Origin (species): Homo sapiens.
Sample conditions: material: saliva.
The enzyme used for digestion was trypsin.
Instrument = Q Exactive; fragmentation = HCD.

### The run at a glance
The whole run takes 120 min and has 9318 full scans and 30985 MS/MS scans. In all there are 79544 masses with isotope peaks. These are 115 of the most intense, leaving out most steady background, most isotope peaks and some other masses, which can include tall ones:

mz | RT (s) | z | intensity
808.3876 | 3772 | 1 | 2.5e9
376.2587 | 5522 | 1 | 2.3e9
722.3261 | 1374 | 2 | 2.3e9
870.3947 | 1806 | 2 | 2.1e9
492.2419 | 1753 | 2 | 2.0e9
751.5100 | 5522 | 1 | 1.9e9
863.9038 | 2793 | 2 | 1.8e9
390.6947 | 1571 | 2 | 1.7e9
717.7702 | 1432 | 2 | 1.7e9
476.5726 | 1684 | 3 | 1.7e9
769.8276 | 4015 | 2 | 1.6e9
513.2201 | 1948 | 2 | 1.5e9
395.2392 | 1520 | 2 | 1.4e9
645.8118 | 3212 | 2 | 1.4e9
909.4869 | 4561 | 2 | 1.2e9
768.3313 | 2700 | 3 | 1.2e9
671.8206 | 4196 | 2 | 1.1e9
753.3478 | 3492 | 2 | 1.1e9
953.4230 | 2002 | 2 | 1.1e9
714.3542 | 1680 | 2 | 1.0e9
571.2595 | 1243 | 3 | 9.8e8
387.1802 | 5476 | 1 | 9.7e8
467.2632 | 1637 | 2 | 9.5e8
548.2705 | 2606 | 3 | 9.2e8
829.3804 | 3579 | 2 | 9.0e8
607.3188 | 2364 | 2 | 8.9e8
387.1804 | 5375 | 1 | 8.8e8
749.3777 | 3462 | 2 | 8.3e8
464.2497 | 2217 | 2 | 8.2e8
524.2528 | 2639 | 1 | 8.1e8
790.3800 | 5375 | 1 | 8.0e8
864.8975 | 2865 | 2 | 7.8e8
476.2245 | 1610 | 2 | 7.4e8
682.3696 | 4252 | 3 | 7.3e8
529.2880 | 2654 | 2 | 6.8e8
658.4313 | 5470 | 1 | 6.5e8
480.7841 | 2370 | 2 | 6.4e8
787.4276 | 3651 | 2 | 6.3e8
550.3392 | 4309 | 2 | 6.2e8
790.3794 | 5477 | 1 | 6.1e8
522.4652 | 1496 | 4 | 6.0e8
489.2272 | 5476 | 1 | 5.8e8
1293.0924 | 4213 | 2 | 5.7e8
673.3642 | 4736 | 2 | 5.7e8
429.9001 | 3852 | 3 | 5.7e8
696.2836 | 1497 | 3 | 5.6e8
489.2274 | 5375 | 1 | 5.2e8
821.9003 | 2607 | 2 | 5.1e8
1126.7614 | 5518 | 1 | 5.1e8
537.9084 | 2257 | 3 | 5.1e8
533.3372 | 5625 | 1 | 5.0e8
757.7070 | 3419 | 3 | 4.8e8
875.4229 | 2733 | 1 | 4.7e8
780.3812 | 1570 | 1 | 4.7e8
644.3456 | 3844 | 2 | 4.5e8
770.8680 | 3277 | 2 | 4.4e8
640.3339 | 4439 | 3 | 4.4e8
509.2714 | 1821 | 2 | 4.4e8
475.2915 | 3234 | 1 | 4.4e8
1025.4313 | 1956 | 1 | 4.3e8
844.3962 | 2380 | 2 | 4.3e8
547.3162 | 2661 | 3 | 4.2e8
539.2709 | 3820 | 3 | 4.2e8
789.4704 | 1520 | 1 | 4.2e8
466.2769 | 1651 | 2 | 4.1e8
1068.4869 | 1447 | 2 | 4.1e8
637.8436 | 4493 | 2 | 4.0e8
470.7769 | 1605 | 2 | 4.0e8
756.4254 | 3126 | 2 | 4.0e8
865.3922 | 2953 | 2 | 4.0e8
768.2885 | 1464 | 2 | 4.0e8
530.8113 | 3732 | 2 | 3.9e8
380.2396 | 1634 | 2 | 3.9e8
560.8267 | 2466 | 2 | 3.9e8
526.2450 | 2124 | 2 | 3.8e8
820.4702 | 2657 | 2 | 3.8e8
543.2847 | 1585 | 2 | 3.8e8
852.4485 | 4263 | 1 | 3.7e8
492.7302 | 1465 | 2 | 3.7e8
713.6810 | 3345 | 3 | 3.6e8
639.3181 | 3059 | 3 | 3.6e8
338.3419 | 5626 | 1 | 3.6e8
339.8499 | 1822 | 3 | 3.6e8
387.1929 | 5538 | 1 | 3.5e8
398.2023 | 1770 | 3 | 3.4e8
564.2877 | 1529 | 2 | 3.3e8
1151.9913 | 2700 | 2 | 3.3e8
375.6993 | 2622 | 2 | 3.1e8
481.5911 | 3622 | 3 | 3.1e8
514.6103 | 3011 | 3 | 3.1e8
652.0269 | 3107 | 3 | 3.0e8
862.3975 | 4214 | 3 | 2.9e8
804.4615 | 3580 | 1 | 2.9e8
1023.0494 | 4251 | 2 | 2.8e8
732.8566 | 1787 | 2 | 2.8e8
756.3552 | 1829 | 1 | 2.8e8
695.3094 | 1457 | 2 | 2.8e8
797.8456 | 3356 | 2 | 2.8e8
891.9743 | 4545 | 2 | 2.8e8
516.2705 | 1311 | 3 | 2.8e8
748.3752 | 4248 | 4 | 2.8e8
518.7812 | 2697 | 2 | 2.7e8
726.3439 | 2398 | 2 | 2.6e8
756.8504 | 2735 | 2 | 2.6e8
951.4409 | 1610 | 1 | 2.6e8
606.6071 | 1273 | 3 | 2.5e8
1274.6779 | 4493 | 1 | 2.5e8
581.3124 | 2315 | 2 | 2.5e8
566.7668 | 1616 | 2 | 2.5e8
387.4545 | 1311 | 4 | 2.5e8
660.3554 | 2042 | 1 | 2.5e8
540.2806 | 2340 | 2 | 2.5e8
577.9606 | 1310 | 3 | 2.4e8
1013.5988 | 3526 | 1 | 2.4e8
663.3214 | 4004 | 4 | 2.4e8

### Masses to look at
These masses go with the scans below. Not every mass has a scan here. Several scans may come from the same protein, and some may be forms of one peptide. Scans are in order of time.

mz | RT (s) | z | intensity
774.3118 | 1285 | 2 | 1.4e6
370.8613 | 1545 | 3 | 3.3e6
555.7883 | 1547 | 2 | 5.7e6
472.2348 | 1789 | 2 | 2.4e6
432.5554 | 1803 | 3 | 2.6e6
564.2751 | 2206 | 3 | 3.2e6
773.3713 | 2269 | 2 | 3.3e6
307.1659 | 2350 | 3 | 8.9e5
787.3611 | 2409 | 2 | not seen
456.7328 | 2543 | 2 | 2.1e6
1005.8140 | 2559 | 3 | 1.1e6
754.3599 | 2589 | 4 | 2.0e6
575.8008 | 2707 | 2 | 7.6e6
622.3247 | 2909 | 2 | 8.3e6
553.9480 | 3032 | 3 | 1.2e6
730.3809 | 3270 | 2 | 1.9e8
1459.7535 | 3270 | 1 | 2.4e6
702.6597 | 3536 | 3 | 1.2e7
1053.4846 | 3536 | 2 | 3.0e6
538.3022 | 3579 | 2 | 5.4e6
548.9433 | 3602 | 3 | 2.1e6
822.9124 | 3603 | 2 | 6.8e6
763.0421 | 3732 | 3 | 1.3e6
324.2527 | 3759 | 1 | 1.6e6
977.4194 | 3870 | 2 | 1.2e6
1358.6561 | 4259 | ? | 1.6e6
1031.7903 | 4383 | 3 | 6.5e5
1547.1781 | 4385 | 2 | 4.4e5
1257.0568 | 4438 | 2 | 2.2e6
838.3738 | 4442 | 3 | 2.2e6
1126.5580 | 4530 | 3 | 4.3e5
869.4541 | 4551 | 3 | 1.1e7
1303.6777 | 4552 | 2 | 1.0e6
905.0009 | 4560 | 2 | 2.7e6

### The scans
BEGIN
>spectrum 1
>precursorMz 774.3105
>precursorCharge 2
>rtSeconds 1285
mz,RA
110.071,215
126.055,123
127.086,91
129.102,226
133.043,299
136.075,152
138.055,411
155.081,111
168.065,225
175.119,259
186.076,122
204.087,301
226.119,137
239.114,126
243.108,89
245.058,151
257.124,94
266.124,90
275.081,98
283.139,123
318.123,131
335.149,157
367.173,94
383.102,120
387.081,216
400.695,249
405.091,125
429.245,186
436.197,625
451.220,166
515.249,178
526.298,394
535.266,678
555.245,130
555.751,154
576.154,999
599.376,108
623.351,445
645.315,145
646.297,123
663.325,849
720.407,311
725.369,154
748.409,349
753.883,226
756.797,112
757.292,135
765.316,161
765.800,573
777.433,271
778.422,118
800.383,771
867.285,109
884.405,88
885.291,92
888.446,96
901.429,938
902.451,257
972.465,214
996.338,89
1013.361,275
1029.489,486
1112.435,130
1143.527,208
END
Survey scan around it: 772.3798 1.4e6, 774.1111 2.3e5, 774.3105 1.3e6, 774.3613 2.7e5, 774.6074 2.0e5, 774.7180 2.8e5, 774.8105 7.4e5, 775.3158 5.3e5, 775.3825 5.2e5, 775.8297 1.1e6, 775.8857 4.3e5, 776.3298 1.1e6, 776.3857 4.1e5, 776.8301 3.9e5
Leading candidate: C[Pyro-carbamidomethyl]TC[Carbamidomethyl]NGATHQVTC[Carbamidomethyl]R, probability 75%
Annotation:
b5 576.15
y7 901.43
y5 663.33
y6 800.38
y4 535.27
y3 436.20
precursor-NH3^2 765.80
y9 1029.49
immonium C(cam) 133.04
b9 1013.36
y1 175.12
y6^2 400.70
b3-H2O 387.08
immonium H 110.07
y8 972.47
y10 1143.53
y9^2 515.25
y7^2 451.22
y2 335.15
b2 245.06
y5-H2O 645.32
y2-NH3 318.12
b10 1112.44
TH internal 239.11
b3 405.09
y5-NH3 646.30
b8-H2O 867.29
C[Carbamidomethyl]N internal 275.08
THQ internal 367.17
b8 885.29
HQ internal 266.12
b9-NH3 996.34
NGA internal 243.11
y7-NH3 884.41

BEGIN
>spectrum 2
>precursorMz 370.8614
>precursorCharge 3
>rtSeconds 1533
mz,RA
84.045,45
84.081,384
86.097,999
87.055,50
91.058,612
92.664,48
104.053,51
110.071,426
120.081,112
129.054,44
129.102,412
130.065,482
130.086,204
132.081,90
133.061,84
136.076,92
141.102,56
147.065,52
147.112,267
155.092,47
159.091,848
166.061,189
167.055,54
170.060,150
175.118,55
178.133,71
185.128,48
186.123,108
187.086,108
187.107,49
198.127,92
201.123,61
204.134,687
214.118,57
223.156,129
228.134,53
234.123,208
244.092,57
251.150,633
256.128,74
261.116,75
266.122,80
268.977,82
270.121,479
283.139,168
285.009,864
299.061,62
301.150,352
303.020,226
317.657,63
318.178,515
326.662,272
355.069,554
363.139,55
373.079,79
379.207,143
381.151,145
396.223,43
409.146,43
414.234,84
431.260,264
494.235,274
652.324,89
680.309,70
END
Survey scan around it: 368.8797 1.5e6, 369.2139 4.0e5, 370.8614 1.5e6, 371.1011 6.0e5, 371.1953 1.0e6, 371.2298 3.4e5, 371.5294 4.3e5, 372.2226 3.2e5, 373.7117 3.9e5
Leading candidate: LHQDWLNGK, probability 99%
Annotation:
immonium L/I 86.10
immonium W 159.09
y2 204.13
b2 251.15
y3 318.18
immonium H 110.07
y1-H2O 129.10
immonium K-NH3 84.08
y3-NH3 301.15
b4 494.24
y1 147.11
y4 431.26
y1-NH3 130.09
HQD internal 381.15
b3 379.21
a2 223.16
y2-H2O 186.12
y4-NH3 414.23
HQ internal 266.12
b5 680.31
QD internal 244.09
LN internal 228.13
immonium N 87.06
y2-NH3 187.11
immonium Q-NH3 84.05

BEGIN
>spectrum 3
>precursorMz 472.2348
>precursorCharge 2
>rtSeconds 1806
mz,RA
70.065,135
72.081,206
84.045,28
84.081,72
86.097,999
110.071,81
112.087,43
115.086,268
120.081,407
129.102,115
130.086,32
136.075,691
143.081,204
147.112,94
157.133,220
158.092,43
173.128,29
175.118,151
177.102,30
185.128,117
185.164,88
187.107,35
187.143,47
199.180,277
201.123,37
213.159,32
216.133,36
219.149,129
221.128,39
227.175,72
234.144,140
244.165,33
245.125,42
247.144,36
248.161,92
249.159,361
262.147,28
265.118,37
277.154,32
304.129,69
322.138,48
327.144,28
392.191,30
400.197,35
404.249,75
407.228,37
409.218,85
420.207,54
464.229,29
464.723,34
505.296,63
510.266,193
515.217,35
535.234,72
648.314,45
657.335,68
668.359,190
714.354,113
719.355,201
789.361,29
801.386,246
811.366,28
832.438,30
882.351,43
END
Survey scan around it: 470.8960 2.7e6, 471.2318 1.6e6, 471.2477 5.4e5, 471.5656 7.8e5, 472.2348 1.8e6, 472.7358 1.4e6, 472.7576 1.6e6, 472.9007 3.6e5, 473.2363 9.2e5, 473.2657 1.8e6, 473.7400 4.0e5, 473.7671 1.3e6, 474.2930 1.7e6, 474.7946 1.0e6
Leading candidate: AASGFTFSR, probability 99%
Annotation:
immonium F 120.08
a2 115.09
y7 801.39
b2 143.08
y4 510.27
y1 175.12
y6 714.35
y3 409.22
y5 657.34
y1-NH3 158.09
immonium R-NH3 112.09
y2-NH3 245.13
y3-NH3 392.19
y2 262.15

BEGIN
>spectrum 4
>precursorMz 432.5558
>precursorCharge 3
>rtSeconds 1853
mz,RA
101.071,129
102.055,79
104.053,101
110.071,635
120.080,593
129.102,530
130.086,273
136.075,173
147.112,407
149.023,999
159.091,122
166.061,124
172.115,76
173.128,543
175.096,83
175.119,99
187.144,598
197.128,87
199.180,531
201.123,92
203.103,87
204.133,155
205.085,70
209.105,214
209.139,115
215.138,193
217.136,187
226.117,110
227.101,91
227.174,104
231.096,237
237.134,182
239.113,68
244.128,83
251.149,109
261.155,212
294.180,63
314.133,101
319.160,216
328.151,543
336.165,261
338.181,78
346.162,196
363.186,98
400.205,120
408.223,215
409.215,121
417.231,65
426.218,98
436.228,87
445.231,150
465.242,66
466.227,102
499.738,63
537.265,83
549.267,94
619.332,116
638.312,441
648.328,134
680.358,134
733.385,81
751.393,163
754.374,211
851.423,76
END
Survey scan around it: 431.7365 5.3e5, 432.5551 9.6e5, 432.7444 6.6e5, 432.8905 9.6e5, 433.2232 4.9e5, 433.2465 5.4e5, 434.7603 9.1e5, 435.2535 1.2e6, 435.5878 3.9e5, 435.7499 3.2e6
Leading candidate: HAHVPPESFFK, probability 99%
Annotation:
immonium H 110.07
immonium F 120.08
b3-H2O 328.15
y1-H2O 129.10
y1 147.11
y1-NH3 130.09
b2 209.11
y6 754.37
b3 346.16
b4 445.23
precursor^2 648.33
PES internal 314.13
y7^2 426.22
immonium E 102.06
y7 851.42
y2 294.18

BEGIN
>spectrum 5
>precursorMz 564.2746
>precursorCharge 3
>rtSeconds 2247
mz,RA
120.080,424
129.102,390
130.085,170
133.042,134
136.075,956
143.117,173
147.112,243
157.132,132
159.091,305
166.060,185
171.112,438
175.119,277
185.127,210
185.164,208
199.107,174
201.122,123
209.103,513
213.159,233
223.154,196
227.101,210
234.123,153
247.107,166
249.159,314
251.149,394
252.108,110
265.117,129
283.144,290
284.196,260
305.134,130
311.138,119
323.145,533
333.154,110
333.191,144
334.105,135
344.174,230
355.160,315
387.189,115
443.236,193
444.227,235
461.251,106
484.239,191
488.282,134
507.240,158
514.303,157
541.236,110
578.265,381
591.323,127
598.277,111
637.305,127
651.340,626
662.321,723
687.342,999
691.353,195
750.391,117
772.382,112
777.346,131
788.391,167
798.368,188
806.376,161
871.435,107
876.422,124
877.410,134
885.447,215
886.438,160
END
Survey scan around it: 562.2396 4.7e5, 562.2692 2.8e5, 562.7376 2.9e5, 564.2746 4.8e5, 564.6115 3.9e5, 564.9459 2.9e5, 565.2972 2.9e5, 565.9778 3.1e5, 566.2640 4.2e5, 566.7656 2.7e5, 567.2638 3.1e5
Leading candidate: AHNPTGIDPTPEQWK, probability 99%
Annotation:
y5 687.34
b3 323.15
b2 209.10
y1-H2O 129.10
b6 578.27
PEQ internal 355.16
immonium W 159.09
y1 147.11
y3-NH3 444.23
y5^2 344.17
y7 885.45
b7 691.35
y3-H2O 443.24
PTGID internal 484.24
y1-NH3 130.09
y6 788.39
b8 806.38
y2 333.19
b3-H2O 305.13
TGID internal 387.19
PEQW internal 541.24
y3 461.25

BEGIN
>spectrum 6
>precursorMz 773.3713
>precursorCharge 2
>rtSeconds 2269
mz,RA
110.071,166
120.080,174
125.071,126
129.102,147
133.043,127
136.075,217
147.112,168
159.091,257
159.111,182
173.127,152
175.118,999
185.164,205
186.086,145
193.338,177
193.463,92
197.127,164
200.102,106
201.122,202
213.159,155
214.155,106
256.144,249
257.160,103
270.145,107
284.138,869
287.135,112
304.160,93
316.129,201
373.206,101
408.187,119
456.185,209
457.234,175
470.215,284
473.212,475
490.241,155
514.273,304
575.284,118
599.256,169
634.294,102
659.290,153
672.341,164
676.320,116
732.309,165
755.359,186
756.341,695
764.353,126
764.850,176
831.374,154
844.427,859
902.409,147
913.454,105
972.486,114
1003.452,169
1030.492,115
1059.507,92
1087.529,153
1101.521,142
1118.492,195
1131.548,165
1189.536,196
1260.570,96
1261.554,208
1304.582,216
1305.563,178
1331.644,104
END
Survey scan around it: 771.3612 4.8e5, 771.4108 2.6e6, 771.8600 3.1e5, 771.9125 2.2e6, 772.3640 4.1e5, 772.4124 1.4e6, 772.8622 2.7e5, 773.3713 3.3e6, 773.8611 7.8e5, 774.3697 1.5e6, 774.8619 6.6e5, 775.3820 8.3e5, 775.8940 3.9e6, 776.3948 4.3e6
Leading candidate: QLGC[Carbamidomethyl]GWATSAPGNAR, probability 90%
Annotation:
y1 175.12
y9 844.43
y5 514.27
immonium W 159.09
y13 1304.58
precursor-NH3^2 764.85
y7 672.34
y11 1087.53
immonium C(cam) 133.04
precursor-H2O^2 764.35
a2 214.16

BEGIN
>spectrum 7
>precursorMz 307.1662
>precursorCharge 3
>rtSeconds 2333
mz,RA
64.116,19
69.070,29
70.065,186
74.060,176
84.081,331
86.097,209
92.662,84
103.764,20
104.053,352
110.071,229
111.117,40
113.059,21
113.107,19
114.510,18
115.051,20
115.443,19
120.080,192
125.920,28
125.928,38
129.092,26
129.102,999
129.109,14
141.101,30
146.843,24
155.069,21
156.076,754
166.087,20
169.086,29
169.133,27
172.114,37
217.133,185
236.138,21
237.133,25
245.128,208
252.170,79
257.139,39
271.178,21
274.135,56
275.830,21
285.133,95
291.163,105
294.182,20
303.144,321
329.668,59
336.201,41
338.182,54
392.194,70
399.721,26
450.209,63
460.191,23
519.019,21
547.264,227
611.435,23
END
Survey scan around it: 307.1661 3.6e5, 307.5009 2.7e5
Leading candidate: MIKPFFH, probability 99%
Annotation:
y1 156.08
immonium M 104.05
immonium K-NH3 84.08
y2 303.14
immonium H 110.07
y4 547.26
immonium L/I 86.10
b2 245.13
immonium F 120.08
immonium P 70.07
a2 217.13
y2-H2O 285.13
PFF internal 392.19
y3 450.21
y5-NH3^2 329.67
y4^2 274.14
y5^2 338.18

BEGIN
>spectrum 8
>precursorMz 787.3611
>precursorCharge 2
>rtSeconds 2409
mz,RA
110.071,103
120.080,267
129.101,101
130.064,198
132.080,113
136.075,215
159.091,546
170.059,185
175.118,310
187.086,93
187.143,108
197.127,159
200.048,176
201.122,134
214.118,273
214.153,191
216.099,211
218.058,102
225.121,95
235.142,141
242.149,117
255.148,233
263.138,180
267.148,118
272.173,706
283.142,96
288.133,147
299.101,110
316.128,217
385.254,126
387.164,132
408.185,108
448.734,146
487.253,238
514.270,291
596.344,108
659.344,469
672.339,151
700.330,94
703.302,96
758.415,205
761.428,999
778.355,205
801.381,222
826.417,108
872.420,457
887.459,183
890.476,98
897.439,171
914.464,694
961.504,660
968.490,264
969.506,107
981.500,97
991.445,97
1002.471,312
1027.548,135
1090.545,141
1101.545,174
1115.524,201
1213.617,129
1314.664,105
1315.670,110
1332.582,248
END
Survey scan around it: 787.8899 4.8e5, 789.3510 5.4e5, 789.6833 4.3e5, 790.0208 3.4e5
Compared with scan 6, this peptide measures about 27.98 Da heavier. Shared peaks include scan 6's y1, y5 and y7. Moved by the same mass: that scan's y9 to 872.42, y11 to 1115.52, y13 to 1332.58.
Leading candidate: QLGC[Carbamidomethyl]GWAT[Formyl]SAPGNAR, probability 55%; or QLGC[Carbamidomethyl]GWATS[Formyl]APGNAR, probability 35%
The site of the modification is ambiguous.
Annotation, assuming the first:
immonium W 159.09
y9 872.42
y1 175.12
y5 514.27
y13 1332.58
y8 801.38
precursor-H2O^2 778.36
y11 1115.52
a2 214.15
y7 672.34
WAT[Formyl] internal 387.16
b2 242.15
b2-NH3 225.12

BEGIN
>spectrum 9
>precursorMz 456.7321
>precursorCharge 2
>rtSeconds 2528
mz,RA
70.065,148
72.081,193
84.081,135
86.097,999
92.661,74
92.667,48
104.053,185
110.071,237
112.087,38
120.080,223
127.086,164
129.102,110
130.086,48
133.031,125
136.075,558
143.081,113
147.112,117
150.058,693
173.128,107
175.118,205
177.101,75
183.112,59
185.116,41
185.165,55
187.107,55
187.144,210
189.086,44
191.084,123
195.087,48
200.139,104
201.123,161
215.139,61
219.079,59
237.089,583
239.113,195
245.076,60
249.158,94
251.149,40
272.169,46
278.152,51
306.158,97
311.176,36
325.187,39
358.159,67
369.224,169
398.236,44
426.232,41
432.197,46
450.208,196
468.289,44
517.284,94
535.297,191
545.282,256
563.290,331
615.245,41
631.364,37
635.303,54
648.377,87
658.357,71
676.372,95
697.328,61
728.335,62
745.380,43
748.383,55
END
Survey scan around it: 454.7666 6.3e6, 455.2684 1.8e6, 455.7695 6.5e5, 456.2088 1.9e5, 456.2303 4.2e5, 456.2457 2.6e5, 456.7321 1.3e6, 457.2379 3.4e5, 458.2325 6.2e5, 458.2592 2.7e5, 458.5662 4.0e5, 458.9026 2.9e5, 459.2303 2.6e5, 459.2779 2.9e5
Leading candidate: HTGPGILSM, probability 95%
Annotation:
immonium L/I 86.10
y1 150.06
y2 237.09
b6 563.29
b6-H2O 545.28
immonium H 110.07
b5 450.21
b2 239.11
a6 535.30
immonium M 104.05
LS internal 201.12
immonium P 70.07
LS-CO internal 173.13
b7 676.37
a7 648.38
LS-H2O internal 183.11
y2-H2O 219.08
b5-H2O 432.20
GPGI internal 325.19

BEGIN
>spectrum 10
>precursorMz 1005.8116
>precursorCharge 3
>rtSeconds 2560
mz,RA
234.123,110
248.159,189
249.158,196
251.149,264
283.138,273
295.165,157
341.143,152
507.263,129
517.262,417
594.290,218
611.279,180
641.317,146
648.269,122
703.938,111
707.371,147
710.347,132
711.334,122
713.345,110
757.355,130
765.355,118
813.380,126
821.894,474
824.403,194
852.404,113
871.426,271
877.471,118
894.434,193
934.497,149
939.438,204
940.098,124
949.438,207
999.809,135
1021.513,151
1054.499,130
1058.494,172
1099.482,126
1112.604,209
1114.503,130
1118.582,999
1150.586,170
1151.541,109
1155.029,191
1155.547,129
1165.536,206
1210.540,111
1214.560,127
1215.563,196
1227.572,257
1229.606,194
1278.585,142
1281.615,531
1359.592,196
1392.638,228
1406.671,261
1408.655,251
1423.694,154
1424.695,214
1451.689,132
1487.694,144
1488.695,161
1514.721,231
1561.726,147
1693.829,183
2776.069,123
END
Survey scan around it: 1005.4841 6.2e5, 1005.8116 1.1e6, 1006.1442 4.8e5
Leading candidate: VVVC[Carbamidomethyl]QEHSC[Carbamidomethyl]KPGQ[Deamidated]VC[Carbamidomethyl]QPSGGILSC[Carbamidomethyl]VTK, probability 45%; or VVVC[Carbamidomethyl]QEHSC[Carbamidomethyl]KPGQVC[Carbamidomethyl]QPSGGILSC[Carbamidomethyl]VTK isolated at M+1, probability 40%
Deamidation and a 13C precursor both add about 1 Da.
Annotation, assuming the first:
y11 1118.58
y13 1406.67
b10 1227.57
y5 594.29
b16^2 949.44
b8 939.44
y24^2 1359.59
y22^2 1215.56
a7 824.40
y12-NH3 1229.61
b21^2 1155.03
y2 248.16
y14-NH3 1488.70
y9 934.50
y6 707.37
precursor-H2O^3 999.81
y4 507.26
b9 1099.48
y8 877.47
b7 852.40
b10-NH3 1210.54

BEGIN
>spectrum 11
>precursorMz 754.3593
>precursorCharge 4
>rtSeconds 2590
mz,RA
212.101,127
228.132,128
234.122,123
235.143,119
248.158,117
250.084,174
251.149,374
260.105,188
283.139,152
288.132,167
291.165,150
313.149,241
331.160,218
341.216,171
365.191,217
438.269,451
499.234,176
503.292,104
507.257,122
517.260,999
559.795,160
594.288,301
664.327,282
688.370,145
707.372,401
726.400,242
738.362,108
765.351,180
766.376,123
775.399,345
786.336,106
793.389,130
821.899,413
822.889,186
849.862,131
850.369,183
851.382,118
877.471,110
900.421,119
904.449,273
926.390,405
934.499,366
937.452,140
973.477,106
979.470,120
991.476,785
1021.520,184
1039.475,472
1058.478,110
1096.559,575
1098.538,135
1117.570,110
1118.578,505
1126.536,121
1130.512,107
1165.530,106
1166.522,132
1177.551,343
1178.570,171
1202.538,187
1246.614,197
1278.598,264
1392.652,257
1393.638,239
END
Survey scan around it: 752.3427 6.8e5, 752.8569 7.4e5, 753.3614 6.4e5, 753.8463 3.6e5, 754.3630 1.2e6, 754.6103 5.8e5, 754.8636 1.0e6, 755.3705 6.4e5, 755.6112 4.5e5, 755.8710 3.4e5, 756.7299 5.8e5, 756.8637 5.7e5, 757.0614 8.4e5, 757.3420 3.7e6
Leading candidate: VVVC[Carbamidomethyl]QEHSC[Carbamidomethyl]KPGQVC[Carbamidomethyl]QPSGGILSC[Carbamidomethyl]VTK, probability 90%
Annotation:
y11 1118.58
y6 707.37
y9 934.50
y5 594.29
y10 1021.52
y11^2 559.80
y4 507.26
y2 248.16
y8 877.47

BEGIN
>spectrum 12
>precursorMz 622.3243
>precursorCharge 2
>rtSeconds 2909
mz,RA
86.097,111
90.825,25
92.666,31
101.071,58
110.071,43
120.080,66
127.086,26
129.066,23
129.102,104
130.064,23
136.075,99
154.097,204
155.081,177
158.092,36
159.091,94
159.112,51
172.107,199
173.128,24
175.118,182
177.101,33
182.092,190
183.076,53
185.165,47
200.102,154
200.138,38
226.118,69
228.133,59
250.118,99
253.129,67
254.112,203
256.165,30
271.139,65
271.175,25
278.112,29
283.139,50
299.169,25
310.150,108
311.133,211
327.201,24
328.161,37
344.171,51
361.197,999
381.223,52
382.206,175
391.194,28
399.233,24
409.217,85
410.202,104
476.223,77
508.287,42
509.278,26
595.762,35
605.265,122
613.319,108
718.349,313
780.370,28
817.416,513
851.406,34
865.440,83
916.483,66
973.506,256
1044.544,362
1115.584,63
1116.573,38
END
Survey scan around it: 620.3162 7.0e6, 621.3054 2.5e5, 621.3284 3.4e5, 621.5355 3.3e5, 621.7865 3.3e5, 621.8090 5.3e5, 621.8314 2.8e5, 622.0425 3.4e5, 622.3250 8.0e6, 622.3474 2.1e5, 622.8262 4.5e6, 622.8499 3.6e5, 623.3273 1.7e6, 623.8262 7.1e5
Leading candidate: QAAGVVIEDWR, probability 99%
Annotation:
y2 361.20
y6 817.42
y9 1044.54
y5 718.35
y8 973.51
b4-NH3 311.13
b3-NH3 254.11
a2 172.11
b2-H2O 182.09
y1 175.12
b2 200.10
y4 605.27
immonium L/I 86.10
b4-H2O 310.15
precursor-H2O^2 613.32
b5-NH3 410.20
immonium W 159.09
y6^2 409.22
b9-H2O 865.44
y3 476.22
b3-H2O 253.13
y7 916.48
b3 271.14
y10 1115.58
AGV internal 228.13
a1 101.07
b2-NH3 183.08
y2-NH3 344.17
b6-H2O 508.29
b4 328.16
y1-NH3 158.09
GVV internal 256.17
AAGV internal 299.17
AGVV internal 327.20
AG internal 129.07

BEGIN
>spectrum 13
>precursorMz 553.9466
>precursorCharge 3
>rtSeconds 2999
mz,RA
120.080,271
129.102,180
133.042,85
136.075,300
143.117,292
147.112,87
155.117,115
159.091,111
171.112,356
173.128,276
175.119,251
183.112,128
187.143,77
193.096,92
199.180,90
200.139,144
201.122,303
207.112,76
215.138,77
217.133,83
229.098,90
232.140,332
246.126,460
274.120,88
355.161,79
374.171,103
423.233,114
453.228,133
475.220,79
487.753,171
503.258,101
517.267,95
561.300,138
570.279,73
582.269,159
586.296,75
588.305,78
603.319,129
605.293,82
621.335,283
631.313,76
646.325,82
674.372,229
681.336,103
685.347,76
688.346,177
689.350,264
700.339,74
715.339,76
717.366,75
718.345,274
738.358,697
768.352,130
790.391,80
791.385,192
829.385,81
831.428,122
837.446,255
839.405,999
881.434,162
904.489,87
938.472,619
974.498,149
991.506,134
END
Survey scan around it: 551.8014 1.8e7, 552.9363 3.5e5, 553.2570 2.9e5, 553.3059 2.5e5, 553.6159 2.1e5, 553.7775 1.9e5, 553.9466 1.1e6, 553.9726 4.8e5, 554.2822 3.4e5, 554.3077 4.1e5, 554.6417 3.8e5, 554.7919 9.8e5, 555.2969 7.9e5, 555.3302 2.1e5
Leading candidate: C[Carbamidomethyl]LANGGIHYITLDGR, probability 99%
Annotation:
a2 246.13
y2 232.14
immonium Y 136.08
y7 837.45
y1 175.12
y6 674.37
y8^2 487.75
y8 974.50
y5 561.30
b2 274.12
a1 133.04
y13-NH3^2 685.35

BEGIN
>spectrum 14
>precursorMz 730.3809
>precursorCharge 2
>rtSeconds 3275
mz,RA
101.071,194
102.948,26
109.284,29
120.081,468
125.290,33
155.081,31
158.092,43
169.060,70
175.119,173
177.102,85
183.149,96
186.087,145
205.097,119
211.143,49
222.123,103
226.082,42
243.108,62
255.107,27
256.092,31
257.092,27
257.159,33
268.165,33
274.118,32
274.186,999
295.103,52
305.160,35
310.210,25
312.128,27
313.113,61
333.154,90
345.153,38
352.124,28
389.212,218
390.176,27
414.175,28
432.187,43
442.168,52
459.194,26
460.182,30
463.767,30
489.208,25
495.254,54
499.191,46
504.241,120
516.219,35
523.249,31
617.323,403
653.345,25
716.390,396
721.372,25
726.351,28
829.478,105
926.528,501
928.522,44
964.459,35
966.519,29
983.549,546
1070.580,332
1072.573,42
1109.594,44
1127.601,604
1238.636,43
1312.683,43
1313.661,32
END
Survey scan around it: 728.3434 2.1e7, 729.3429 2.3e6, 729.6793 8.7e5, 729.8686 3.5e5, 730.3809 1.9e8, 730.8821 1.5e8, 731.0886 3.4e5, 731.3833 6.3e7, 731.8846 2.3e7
Leading candidate: FGQGSGPIVLDDVR, probability 99%
Annotation:
y2 274.19
y11 1127.60
y9 983.55
y8 926.53
immonium F 120.08
y5 617.32
y6 716.39
y10 1070.58
y3 389.21
immonium Q 101.07
y1 175.12
GQ internal 186.09
y4 504.24
b2 205.10
y7 829.48
PI-CO internal 183.15
b3 333.15
a2 177.10
GQG internal 243.11
PI internal 211.14
y11-H2O 1109.59
y1-NH3 158.09
y12-NH3 1238.64
y13 1312.68
a3 305.16
b6-H2O 516.22
GPI internal 268.17
y2-NH3 257.16
GP internal 155.08
b5-NH3 460.18
y8^2 463.77
y9-NH3 966.52
b8-H2O 726.35
b4 390.18
b5-H2O 459.19
PIVLDD internal 653.35
PIV internal 310.21
precursor-H2O^2 721.37

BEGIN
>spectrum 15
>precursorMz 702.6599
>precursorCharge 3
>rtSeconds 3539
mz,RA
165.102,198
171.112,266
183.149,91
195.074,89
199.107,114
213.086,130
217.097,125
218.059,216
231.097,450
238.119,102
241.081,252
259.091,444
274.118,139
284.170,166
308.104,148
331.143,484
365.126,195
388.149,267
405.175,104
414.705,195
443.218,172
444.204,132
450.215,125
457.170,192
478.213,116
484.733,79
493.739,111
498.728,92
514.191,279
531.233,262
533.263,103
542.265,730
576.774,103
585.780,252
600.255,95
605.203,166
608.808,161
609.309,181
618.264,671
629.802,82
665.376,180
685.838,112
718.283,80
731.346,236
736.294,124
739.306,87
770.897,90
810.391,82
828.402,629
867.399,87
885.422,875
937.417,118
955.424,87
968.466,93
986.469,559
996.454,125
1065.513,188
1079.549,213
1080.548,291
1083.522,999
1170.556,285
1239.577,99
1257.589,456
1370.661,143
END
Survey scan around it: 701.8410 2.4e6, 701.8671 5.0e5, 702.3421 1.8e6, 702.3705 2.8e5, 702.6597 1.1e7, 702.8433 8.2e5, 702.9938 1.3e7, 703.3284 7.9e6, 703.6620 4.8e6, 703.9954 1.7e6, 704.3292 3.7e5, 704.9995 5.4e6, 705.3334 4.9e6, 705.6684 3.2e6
Leading candidate: EEFC[Carbamidomethyl]GLLSSPTGPLSSC[Carbamidomethyl]HK, probability 99%
Annotation:
y10 1083.52
y8 885.42
y10^2 542.27
y5 618.26
y7 828.40
y9 986.47
C[Carbamidomethyl]GL internal 331.14
y12 1257.59
a2 231.10
b2 259.09
y11 1170.56
b3-H2O 388.15
GL internal 171.11
y4 531.23
y11^2 585.78
b2-H2O 241.08
y6 731.35
C[Carbamidomethyl]G internal 218.06
y7^2 414.71
FC[Carbamidomethyl]G internal 365.13
y10-H2O 1065.51
y8^2 443.22
y2 284.17
b5-H2O 605.20
FC[Carbamidomethyl] internal 308.10
y13 1370.66
y3 444.20
b6 736.29
FC[Carbamidomethyl]GL internal 478.21
PT internal 199.11
y13^2 685.84
y9^2 493.74
y11-H2O^2 576.77
y10-H2O^2 533.26
y12-H2O 1239.58
y5-H2O 600.26
y9-H2O 968.47
y15^2 770.90
y7-H2O 810.39
b6-H2O 718.28
y9-H2O^2 484.73

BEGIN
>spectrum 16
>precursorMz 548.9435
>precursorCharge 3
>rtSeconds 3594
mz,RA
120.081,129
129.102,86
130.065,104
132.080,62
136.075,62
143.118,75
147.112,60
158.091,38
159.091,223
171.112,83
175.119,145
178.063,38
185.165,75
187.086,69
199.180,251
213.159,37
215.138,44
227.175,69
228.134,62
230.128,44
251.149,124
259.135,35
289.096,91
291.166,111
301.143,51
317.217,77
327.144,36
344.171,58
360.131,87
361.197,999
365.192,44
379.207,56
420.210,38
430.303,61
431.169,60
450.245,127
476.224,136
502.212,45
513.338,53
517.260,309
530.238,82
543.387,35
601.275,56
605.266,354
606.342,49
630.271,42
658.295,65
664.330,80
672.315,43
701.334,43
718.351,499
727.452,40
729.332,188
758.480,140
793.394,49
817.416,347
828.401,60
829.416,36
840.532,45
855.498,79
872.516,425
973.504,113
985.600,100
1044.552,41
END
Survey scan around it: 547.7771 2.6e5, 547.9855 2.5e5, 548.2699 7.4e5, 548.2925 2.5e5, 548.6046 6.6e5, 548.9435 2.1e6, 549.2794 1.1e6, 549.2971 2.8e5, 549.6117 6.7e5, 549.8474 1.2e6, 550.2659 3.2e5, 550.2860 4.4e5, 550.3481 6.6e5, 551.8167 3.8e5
Compared with scan 12, the neutral mass is about 401.17 Da heavier. Recurring here: that scan's y1, y2, y3, y4, y5, y6, y8 and y9. Moved by the same mass: that scan's b2 to 601.28 (b6 here), b3 to 672.32 (b7 here), b4 to 729.33 (b8 here).
Leading candidate: VAAC[Carbamidomethyl]QAAGVVIEDWR, probability 99%
Annotation:
y2 361.20
y5 718.35
y4 605.27
y6 817.42
immonium W 159.09
b8 729.33
y1 175.12
y3 476.22
y8 973.50
C[Carbamidomethyl]Q internal 289.10
AC[Carbamidomethyl]Q internal 360.13
b2 171.11
b5 530.24
VI-CO internal 185.17
a2 143.12
AGV internal 228.13
b9 828.40
AAC[Carbamidomethyl]Q internal 431.17
y2-NH3 344.17
b6 601.28
b7 672.32
a8 701.33
y9 1044.55
y1-NH3 158.09
VI internal 213.16

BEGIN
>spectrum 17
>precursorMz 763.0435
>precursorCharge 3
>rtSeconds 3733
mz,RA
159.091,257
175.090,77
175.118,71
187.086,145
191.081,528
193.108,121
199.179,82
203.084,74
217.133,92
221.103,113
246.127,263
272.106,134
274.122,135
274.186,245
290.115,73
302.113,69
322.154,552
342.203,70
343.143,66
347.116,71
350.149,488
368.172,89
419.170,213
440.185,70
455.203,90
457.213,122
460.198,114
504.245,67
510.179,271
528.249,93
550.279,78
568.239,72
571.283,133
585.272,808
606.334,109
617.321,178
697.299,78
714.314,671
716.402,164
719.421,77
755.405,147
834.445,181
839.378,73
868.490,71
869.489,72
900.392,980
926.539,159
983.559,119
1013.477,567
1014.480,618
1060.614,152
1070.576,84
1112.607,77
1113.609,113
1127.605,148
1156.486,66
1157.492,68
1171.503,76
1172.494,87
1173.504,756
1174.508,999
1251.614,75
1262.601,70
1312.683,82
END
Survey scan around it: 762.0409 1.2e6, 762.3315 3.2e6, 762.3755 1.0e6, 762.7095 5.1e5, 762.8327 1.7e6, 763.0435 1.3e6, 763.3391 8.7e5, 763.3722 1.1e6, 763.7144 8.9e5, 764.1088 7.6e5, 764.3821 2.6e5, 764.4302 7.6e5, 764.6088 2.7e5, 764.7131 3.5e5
Against scan 14, this peptide measures about 827.36 Da heavier. Shared peaks include that scan's y4, y5, y6, y8, y9, y10, y11 and y13.
Leading candidate: AMSAPGNAQFGQGSGPIVLDDVR, probability 90%
Annotation:
y2 274.19
y5 617.32
y6 716.40
y8 926.54
y11 1127.61
b3-H2O 272.11
y9 983.56
y10 1070.58
y13 1312.68
a2 175.09
b2 203.08
b3 290.12
y1 175.12
y4 504.25
b4-H2O 343.14

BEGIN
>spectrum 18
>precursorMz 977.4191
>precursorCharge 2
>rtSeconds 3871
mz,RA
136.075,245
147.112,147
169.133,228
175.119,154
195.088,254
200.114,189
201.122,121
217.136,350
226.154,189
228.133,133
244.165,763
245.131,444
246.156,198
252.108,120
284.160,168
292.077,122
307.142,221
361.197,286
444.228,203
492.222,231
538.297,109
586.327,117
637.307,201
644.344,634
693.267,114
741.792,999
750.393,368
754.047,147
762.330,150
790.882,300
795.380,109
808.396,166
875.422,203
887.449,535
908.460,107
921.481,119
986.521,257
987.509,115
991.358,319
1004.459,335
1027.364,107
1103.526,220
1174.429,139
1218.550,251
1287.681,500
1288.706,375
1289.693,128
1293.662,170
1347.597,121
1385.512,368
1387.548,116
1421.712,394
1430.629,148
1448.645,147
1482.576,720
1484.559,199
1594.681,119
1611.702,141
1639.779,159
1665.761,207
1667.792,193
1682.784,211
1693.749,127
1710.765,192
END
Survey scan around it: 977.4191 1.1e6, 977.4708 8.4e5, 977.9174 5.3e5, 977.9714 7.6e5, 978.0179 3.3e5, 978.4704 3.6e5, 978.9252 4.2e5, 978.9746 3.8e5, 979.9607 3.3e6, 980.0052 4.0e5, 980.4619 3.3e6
Leading candidate: LMLNPPNFC[Carbamidomethyl]EMDGQC[Carbamidomethyl]K, probability 99%
Annotation:
y12^2 741.79
y12 1482.58
b2 245.13
y11 1385.51
a2 217.14
y4 492.22
y2 307.14
y1 147.11
y9 1174.43
y11^2 693.27
y8 1027.36

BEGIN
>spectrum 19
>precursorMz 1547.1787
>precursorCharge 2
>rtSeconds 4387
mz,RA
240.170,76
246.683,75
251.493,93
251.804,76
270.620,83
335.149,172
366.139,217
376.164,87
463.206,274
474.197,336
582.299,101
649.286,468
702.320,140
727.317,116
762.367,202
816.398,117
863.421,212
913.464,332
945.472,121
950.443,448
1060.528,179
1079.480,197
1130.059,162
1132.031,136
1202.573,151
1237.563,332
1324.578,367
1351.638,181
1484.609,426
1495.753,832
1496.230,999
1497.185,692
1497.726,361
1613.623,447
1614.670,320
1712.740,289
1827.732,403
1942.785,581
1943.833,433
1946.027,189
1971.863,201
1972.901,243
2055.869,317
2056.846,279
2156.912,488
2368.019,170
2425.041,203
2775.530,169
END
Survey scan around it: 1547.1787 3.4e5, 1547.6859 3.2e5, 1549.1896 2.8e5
Leading candidate: AYFGSGSGPITLDDVEC[Carbamidomethyl]SGTESTLWQC[Carbamidomethyl]R, probability 99%
Annotation:
y16 1942.79
y18 2156.91
y4 649.29
y7 950.44
y12 1484.61
y15 1827.73
y11 1324.58
y10 1237.56
y17 2055.87
y14 1712.74
y3 463.21
y6 863.42
y5 762.37
y8 1079.48
y2 335.15
b8 727.32

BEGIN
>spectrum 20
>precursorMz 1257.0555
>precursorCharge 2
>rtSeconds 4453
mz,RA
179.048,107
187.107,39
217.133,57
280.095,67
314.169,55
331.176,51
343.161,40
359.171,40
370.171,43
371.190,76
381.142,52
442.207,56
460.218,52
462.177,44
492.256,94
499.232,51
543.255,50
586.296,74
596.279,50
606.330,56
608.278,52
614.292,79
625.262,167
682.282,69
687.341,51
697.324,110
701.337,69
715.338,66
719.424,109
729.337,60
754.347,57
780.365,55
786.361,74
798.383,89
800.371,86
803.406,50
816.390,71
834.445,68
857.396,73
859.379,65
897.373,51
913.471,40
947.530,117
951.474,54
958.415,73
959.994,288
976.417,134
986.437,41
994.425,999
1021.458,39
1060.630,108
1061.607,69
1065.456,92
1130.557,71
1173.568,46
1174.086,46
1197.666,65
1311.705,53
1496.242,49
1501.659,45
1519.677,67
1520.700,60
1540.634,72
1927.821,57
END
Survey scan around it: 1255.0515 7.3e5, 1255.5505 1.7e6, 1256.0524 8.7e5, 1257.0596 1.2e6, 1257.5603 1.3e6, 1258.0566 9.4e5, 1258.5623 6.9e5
Leading candidate: LEQYEGPGFC[Carbamidomethyl]GPLAPGTGGPFTTC[Carbamidomethyl], probability 90%
Annotation:
y10 994.43
y5 625.26
y10-H2O 976.42
y1 179.05
y11 1065.46
b3 371.19
y6 682.28
b14 1519.68
y2 280.10
y3 381.14
y9 897.37
b14-H2O 1501.66
PGFC[Carbamidomethyl] internal 462.18
PGTGG internal 370.17
GPGF internal 359.17
b9 1021.46

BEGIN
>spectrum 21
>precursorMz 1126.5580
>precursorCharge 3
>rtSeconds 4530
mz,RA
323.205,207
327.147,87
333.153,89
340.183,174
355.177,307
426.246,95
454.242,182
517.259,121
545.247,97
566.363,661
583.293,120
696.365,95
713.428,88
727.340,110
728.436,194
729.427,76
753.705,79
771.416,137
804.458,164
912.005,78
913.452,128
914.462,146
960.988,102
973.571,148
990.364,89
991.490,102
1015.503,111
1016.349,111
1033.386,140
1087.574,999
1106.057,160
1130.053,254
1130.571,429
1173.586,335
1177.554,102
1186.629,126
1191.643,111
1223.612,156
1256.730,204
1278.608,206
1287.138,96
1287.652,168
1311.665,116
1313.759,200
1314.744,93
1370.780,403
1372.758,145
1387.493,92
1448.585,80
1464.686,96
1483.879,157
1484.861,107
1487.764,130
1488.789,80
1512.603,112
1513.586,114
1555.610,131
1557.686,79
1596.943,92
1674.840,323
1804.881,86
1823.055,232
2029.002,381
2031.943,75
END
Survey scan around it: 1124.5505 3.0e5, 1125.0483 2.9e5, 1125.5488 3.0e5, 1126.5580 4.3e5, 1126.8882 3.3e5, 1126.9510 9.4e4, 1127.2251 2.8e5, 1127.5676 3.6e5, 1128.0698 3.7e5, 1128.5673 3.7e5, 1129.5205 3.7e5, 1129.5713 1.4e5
Leading candidate: SC[Carbamidomethyl]DK[Carbamyl]THTC[Carbamidomethyl]PPC[Carbamidomethyl]PAPELLGGPSVFLFPPKPK, probability 35%
Annotation:
y5 566.36
y13 1370.78
y17 1823.06
PPK internal 323.21
y11 1256.73
y12 1313.76
PEL internal 340.18
y14 1483.88
y8 973.57
b8 1033.39
b13 1555.61
b8-NH3 1016.35
y15 1596.94
b11 1387.49
y6 713.43

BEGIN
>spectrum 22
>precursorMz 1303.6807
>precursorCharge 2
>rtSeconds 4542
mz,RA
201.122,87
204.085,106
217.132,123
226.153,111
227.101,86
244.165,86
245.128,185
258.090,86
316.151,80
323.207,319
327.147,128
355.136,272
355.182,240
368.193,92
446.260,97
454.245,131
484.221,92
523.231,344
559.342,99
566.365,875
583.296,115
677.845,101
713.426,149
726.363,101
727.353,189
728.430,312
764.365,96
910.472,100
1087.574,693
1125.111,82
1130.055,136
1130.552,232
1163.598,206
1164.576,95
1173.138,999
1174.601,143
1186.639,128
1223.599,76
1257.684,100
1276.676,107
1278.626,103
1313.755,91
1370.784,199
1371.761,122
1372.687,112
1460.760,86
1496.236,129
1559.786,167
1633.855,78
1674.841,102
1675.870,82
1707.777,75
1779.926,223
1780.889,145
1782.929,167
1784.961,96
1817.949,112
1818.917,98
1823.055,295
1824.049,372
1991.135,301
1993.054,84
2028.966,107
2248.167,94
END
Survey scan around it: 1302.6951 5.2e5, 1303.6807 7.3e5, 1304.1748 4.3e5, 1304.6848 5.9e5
Leading candidate: TC[Carbamidomethyl]PPC[Carbamidomethyl]PAPELLGGPSVFLFPPKPK, probability 90%
Annotation:
y22^2 1173.14
y5 566.37
y17 M+1 1824.05
PPC[Carbamidomethyl]PA internal 523.23
PPK internal 323.21
y19 1991.14
y17 1823.06
y13 1370.78
y6 713.43
y2-H2O 226.15
y12 1313.76
y2 244.17

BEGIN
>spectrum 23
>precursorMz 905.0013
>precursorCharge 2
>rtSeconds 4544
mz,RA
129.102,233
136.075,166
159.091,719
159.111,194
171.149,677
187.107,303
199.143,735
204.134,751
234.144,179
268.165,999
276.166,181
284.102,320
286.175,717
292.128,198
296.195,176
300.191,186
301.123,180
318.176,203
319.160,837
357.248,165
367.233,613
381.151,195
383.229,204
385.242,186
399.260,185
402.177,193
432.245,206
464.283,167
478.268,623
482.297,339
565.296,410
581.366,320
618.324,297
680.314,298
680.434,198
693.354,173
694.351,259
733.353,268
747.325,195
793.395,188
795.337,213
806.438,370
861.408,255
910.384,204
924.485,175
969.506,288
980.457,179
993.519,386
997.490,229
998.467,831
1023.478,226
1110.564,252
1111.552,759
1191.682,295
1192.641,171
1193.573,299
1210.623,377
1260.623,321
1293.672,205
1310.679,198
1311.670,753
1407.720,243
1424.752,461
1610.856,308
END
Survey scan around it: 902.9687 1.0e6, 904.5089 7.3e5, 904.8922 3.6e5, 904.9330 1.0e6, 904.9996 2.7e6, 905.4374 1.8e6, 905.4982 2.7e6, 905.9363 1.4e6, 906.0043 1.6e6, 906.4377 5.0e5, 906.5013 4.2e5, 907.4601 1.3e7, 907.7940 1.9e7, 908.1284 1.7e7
Leading candidate: VVSVLTVLHQDWLN[Deamidated]GK, probability 98%
Annotation:
b3-H2O 268.17
y3 319.16
y8 998.47
y9 1111.55
y11 1311.67
y2 204.13
b2 199.14
immonium W 159.09
b3 286.18
a2 171.15
b4-H2O 367.23
y12 1424.75
y10 1210.62
b6-H2O 581.37
y14 1610.86
y2-NH3 187.11
y5 618.32
b11 1191.68
y6 733.35
y7 861.41
y12-NH3 1407.72
y1-H2O 129.10
y4 432.25
b7-H2O 680.43
HQD internal 381.15
b4 385.24
SVL internal 300.19
VSVL internal 399.26
y8-H2O 980.46
a4 357.25

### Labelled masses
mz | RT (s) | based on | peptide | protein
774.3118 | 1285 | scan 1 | C[Pyro-carbamidomethyl]TC[Carbamidomethyl]NGATHQVTC[Carbamidomethyl]R (uncertain) | FCGBP, if the peptide is right
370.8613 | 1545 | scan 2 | LHQDWLNGK | Immunoglobulin gamma-1 heavy chain (P0DOX5) (or a close relative)
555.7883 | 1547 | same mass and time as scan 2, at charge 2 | LHQDWLNGK | Immunoglobulin gamma-1 heavy chain (P0DOX5) (or a close relative)
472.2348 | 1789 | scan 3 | AASGFTFSR | Immunoglobulin gamma-1 heavy chain (P0DOX5)
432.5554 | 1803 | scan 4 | HAHVPPESFFK | FCGBP
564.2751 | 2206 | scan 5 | AHNPTGIDPTPEQWK | GOT1
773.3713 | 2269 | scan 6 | QLGC[Carbamidomethyl]GWATSAPGNAR | DMBT1
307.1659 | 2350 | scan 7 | MIKPFFH | TXN
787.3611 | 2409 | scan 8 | QLGC[Carbamidomethyl]GWAT[Formyl]SAPGNAR (site uncertain) | DMBT1
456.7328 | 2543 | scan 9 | HTGPGILSM | PPIA (or a close relative)
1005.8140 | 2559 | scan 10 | VVVC[Carbamidomethyl]QEHSC[Carbamidomethyl]KPGQ[Deamidated]VC[Carbamidomethyl]QPSGGILSC[Carbamidomethyl]VTK (uncertain) | FCGBP
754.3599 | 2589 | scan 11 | VVVC[Carbamidomethyl]QEHSC[Carbamidomethyl]KPGQVC[Carbamidomethyl]QPSGGILSC[Carbamidomethyl]VTK | FCGBP
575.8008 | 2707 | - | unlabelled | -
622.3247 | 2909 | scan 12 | QAAGVVIEDWR | FCGBP
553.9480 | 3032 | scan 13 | C[Carbamidomethyl]LANGGIHYITLDGR | FCGBP
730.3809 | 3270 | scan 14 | FGQGSGPIVLDDVR | DMBT1
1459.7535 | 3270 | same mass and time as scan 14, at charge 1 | FGQGSGPIVLDDVR | DMBT1
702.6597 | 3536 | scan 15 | EEFC[Carbamidomethyl]GLLSSPTGPLSSC[Carbamidomethyl]HK | FCGBP
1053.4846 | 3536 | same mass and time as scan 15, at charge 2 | EEFC[Carbamidomethyl]GLLSSPTGPLSSC[Carbamidomethyl]HK | FCGBP
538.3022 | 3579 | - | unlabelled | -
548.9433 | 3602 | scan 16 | VAAC[Carbamidomethyl]QAAGVVIEDWR | FCGBP
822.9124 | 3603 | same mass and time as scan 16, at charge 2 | VAAC[Carbamidomethyl]QAAGVVIEDWR | FCGBP
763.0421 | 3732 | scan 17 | AMSAPGNAQFGQGSGPIVLDDVR | DMBT1
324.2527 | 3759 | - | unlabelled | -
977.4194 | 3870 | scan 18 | LMLNPPNFC[Carbamidomethyl]EMDGQC[Carbamidomethyl]K | SLPI
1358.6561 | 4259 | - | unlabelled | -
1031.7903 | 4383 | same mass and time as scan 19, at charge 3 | AYFGSGSGPITLDDVEC[Carbamidomethyl]SGTESTLWQC[Carbamidomethyl]R | DMBT1
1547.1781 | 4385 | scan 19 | AYFGSGSGPITLDDVEC[Carbamidomethyl]SGTESTLWQC[Carbamidomethyl]R | DMBT1
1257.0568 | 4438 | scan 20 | LEQYEGPGFC[Carbamidomethyl]GPLAPGTGGPFTTC[Carbamidomethyl] | FCGBP
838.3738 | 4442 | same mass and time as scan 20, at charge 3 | LEQYEGPGFC[Carbamidomethyl]GPLAPGTGGPFTTC[Carbamidomethyl] | FCGBP
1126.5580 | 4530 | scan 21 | SC[Carbamidomethyl]DK[Carbamyl]THTC[Carbamidomethyl]PPC[Carbamidomethyl]PAPELLGGPSVFLFPPKPK (only a guess) | Immunoglobulin gamma-1 heavy chain (P0DOX5) (or a close relative), if the peptide is right
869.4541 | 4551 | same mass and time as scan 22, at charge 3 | TC[Carbamidomethyl]PPC[Carbamidomethyl]PAPELLGGPSVFLFPPKPK | Immunoglobulin gamma-1 heavy chain (P0DOX5) (or a close relative)
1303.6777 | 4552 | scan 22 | TC[Carbamidomethyl]PPC[Carbamidomethyl]PAPELLGGPSVFLFPPKPK | Immunoglobulin gamma-1 heavy chain (P0DOX5) (or a close relative)
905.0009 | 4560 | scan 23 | VVSVLTVLHQDWLN[Deamidated]GK | Immunoglobulin gamma-1 heavy chain (P0DOX5) (or a close relative)

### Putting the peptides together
- Scans 2, 3, 22 and 23: 4 peptides of Immunoglobulin gamma-1 heavy chain (P0DOX5). These scans cover residues 23-31, 227-250 and 304-319 of its 449 residues. 3 of the peptides could also come from a close relative. Scan 21 may belong here too.
- Scans 4, 10, 11, 12, 13, 15, 16 and 20: 7 peptides of IgGFc-binding protein (FCGBP, Q9Y6R7). These scans cover residues 1458-1476, 1869-1903, 1927-1941, 4018-4044 and 4856-4870 of its 5405 residues. Scan 1 may belong here too.
- Scans 6, 8, 14, 17 and 19: 4 peptides of Scavenger receptor cysteine-rich domain-containing protein DMBT1 (DMBT1, Q9UGM3). These scans cover residues 280-302, 403-417 and 1939-1966 of its 2413 residues.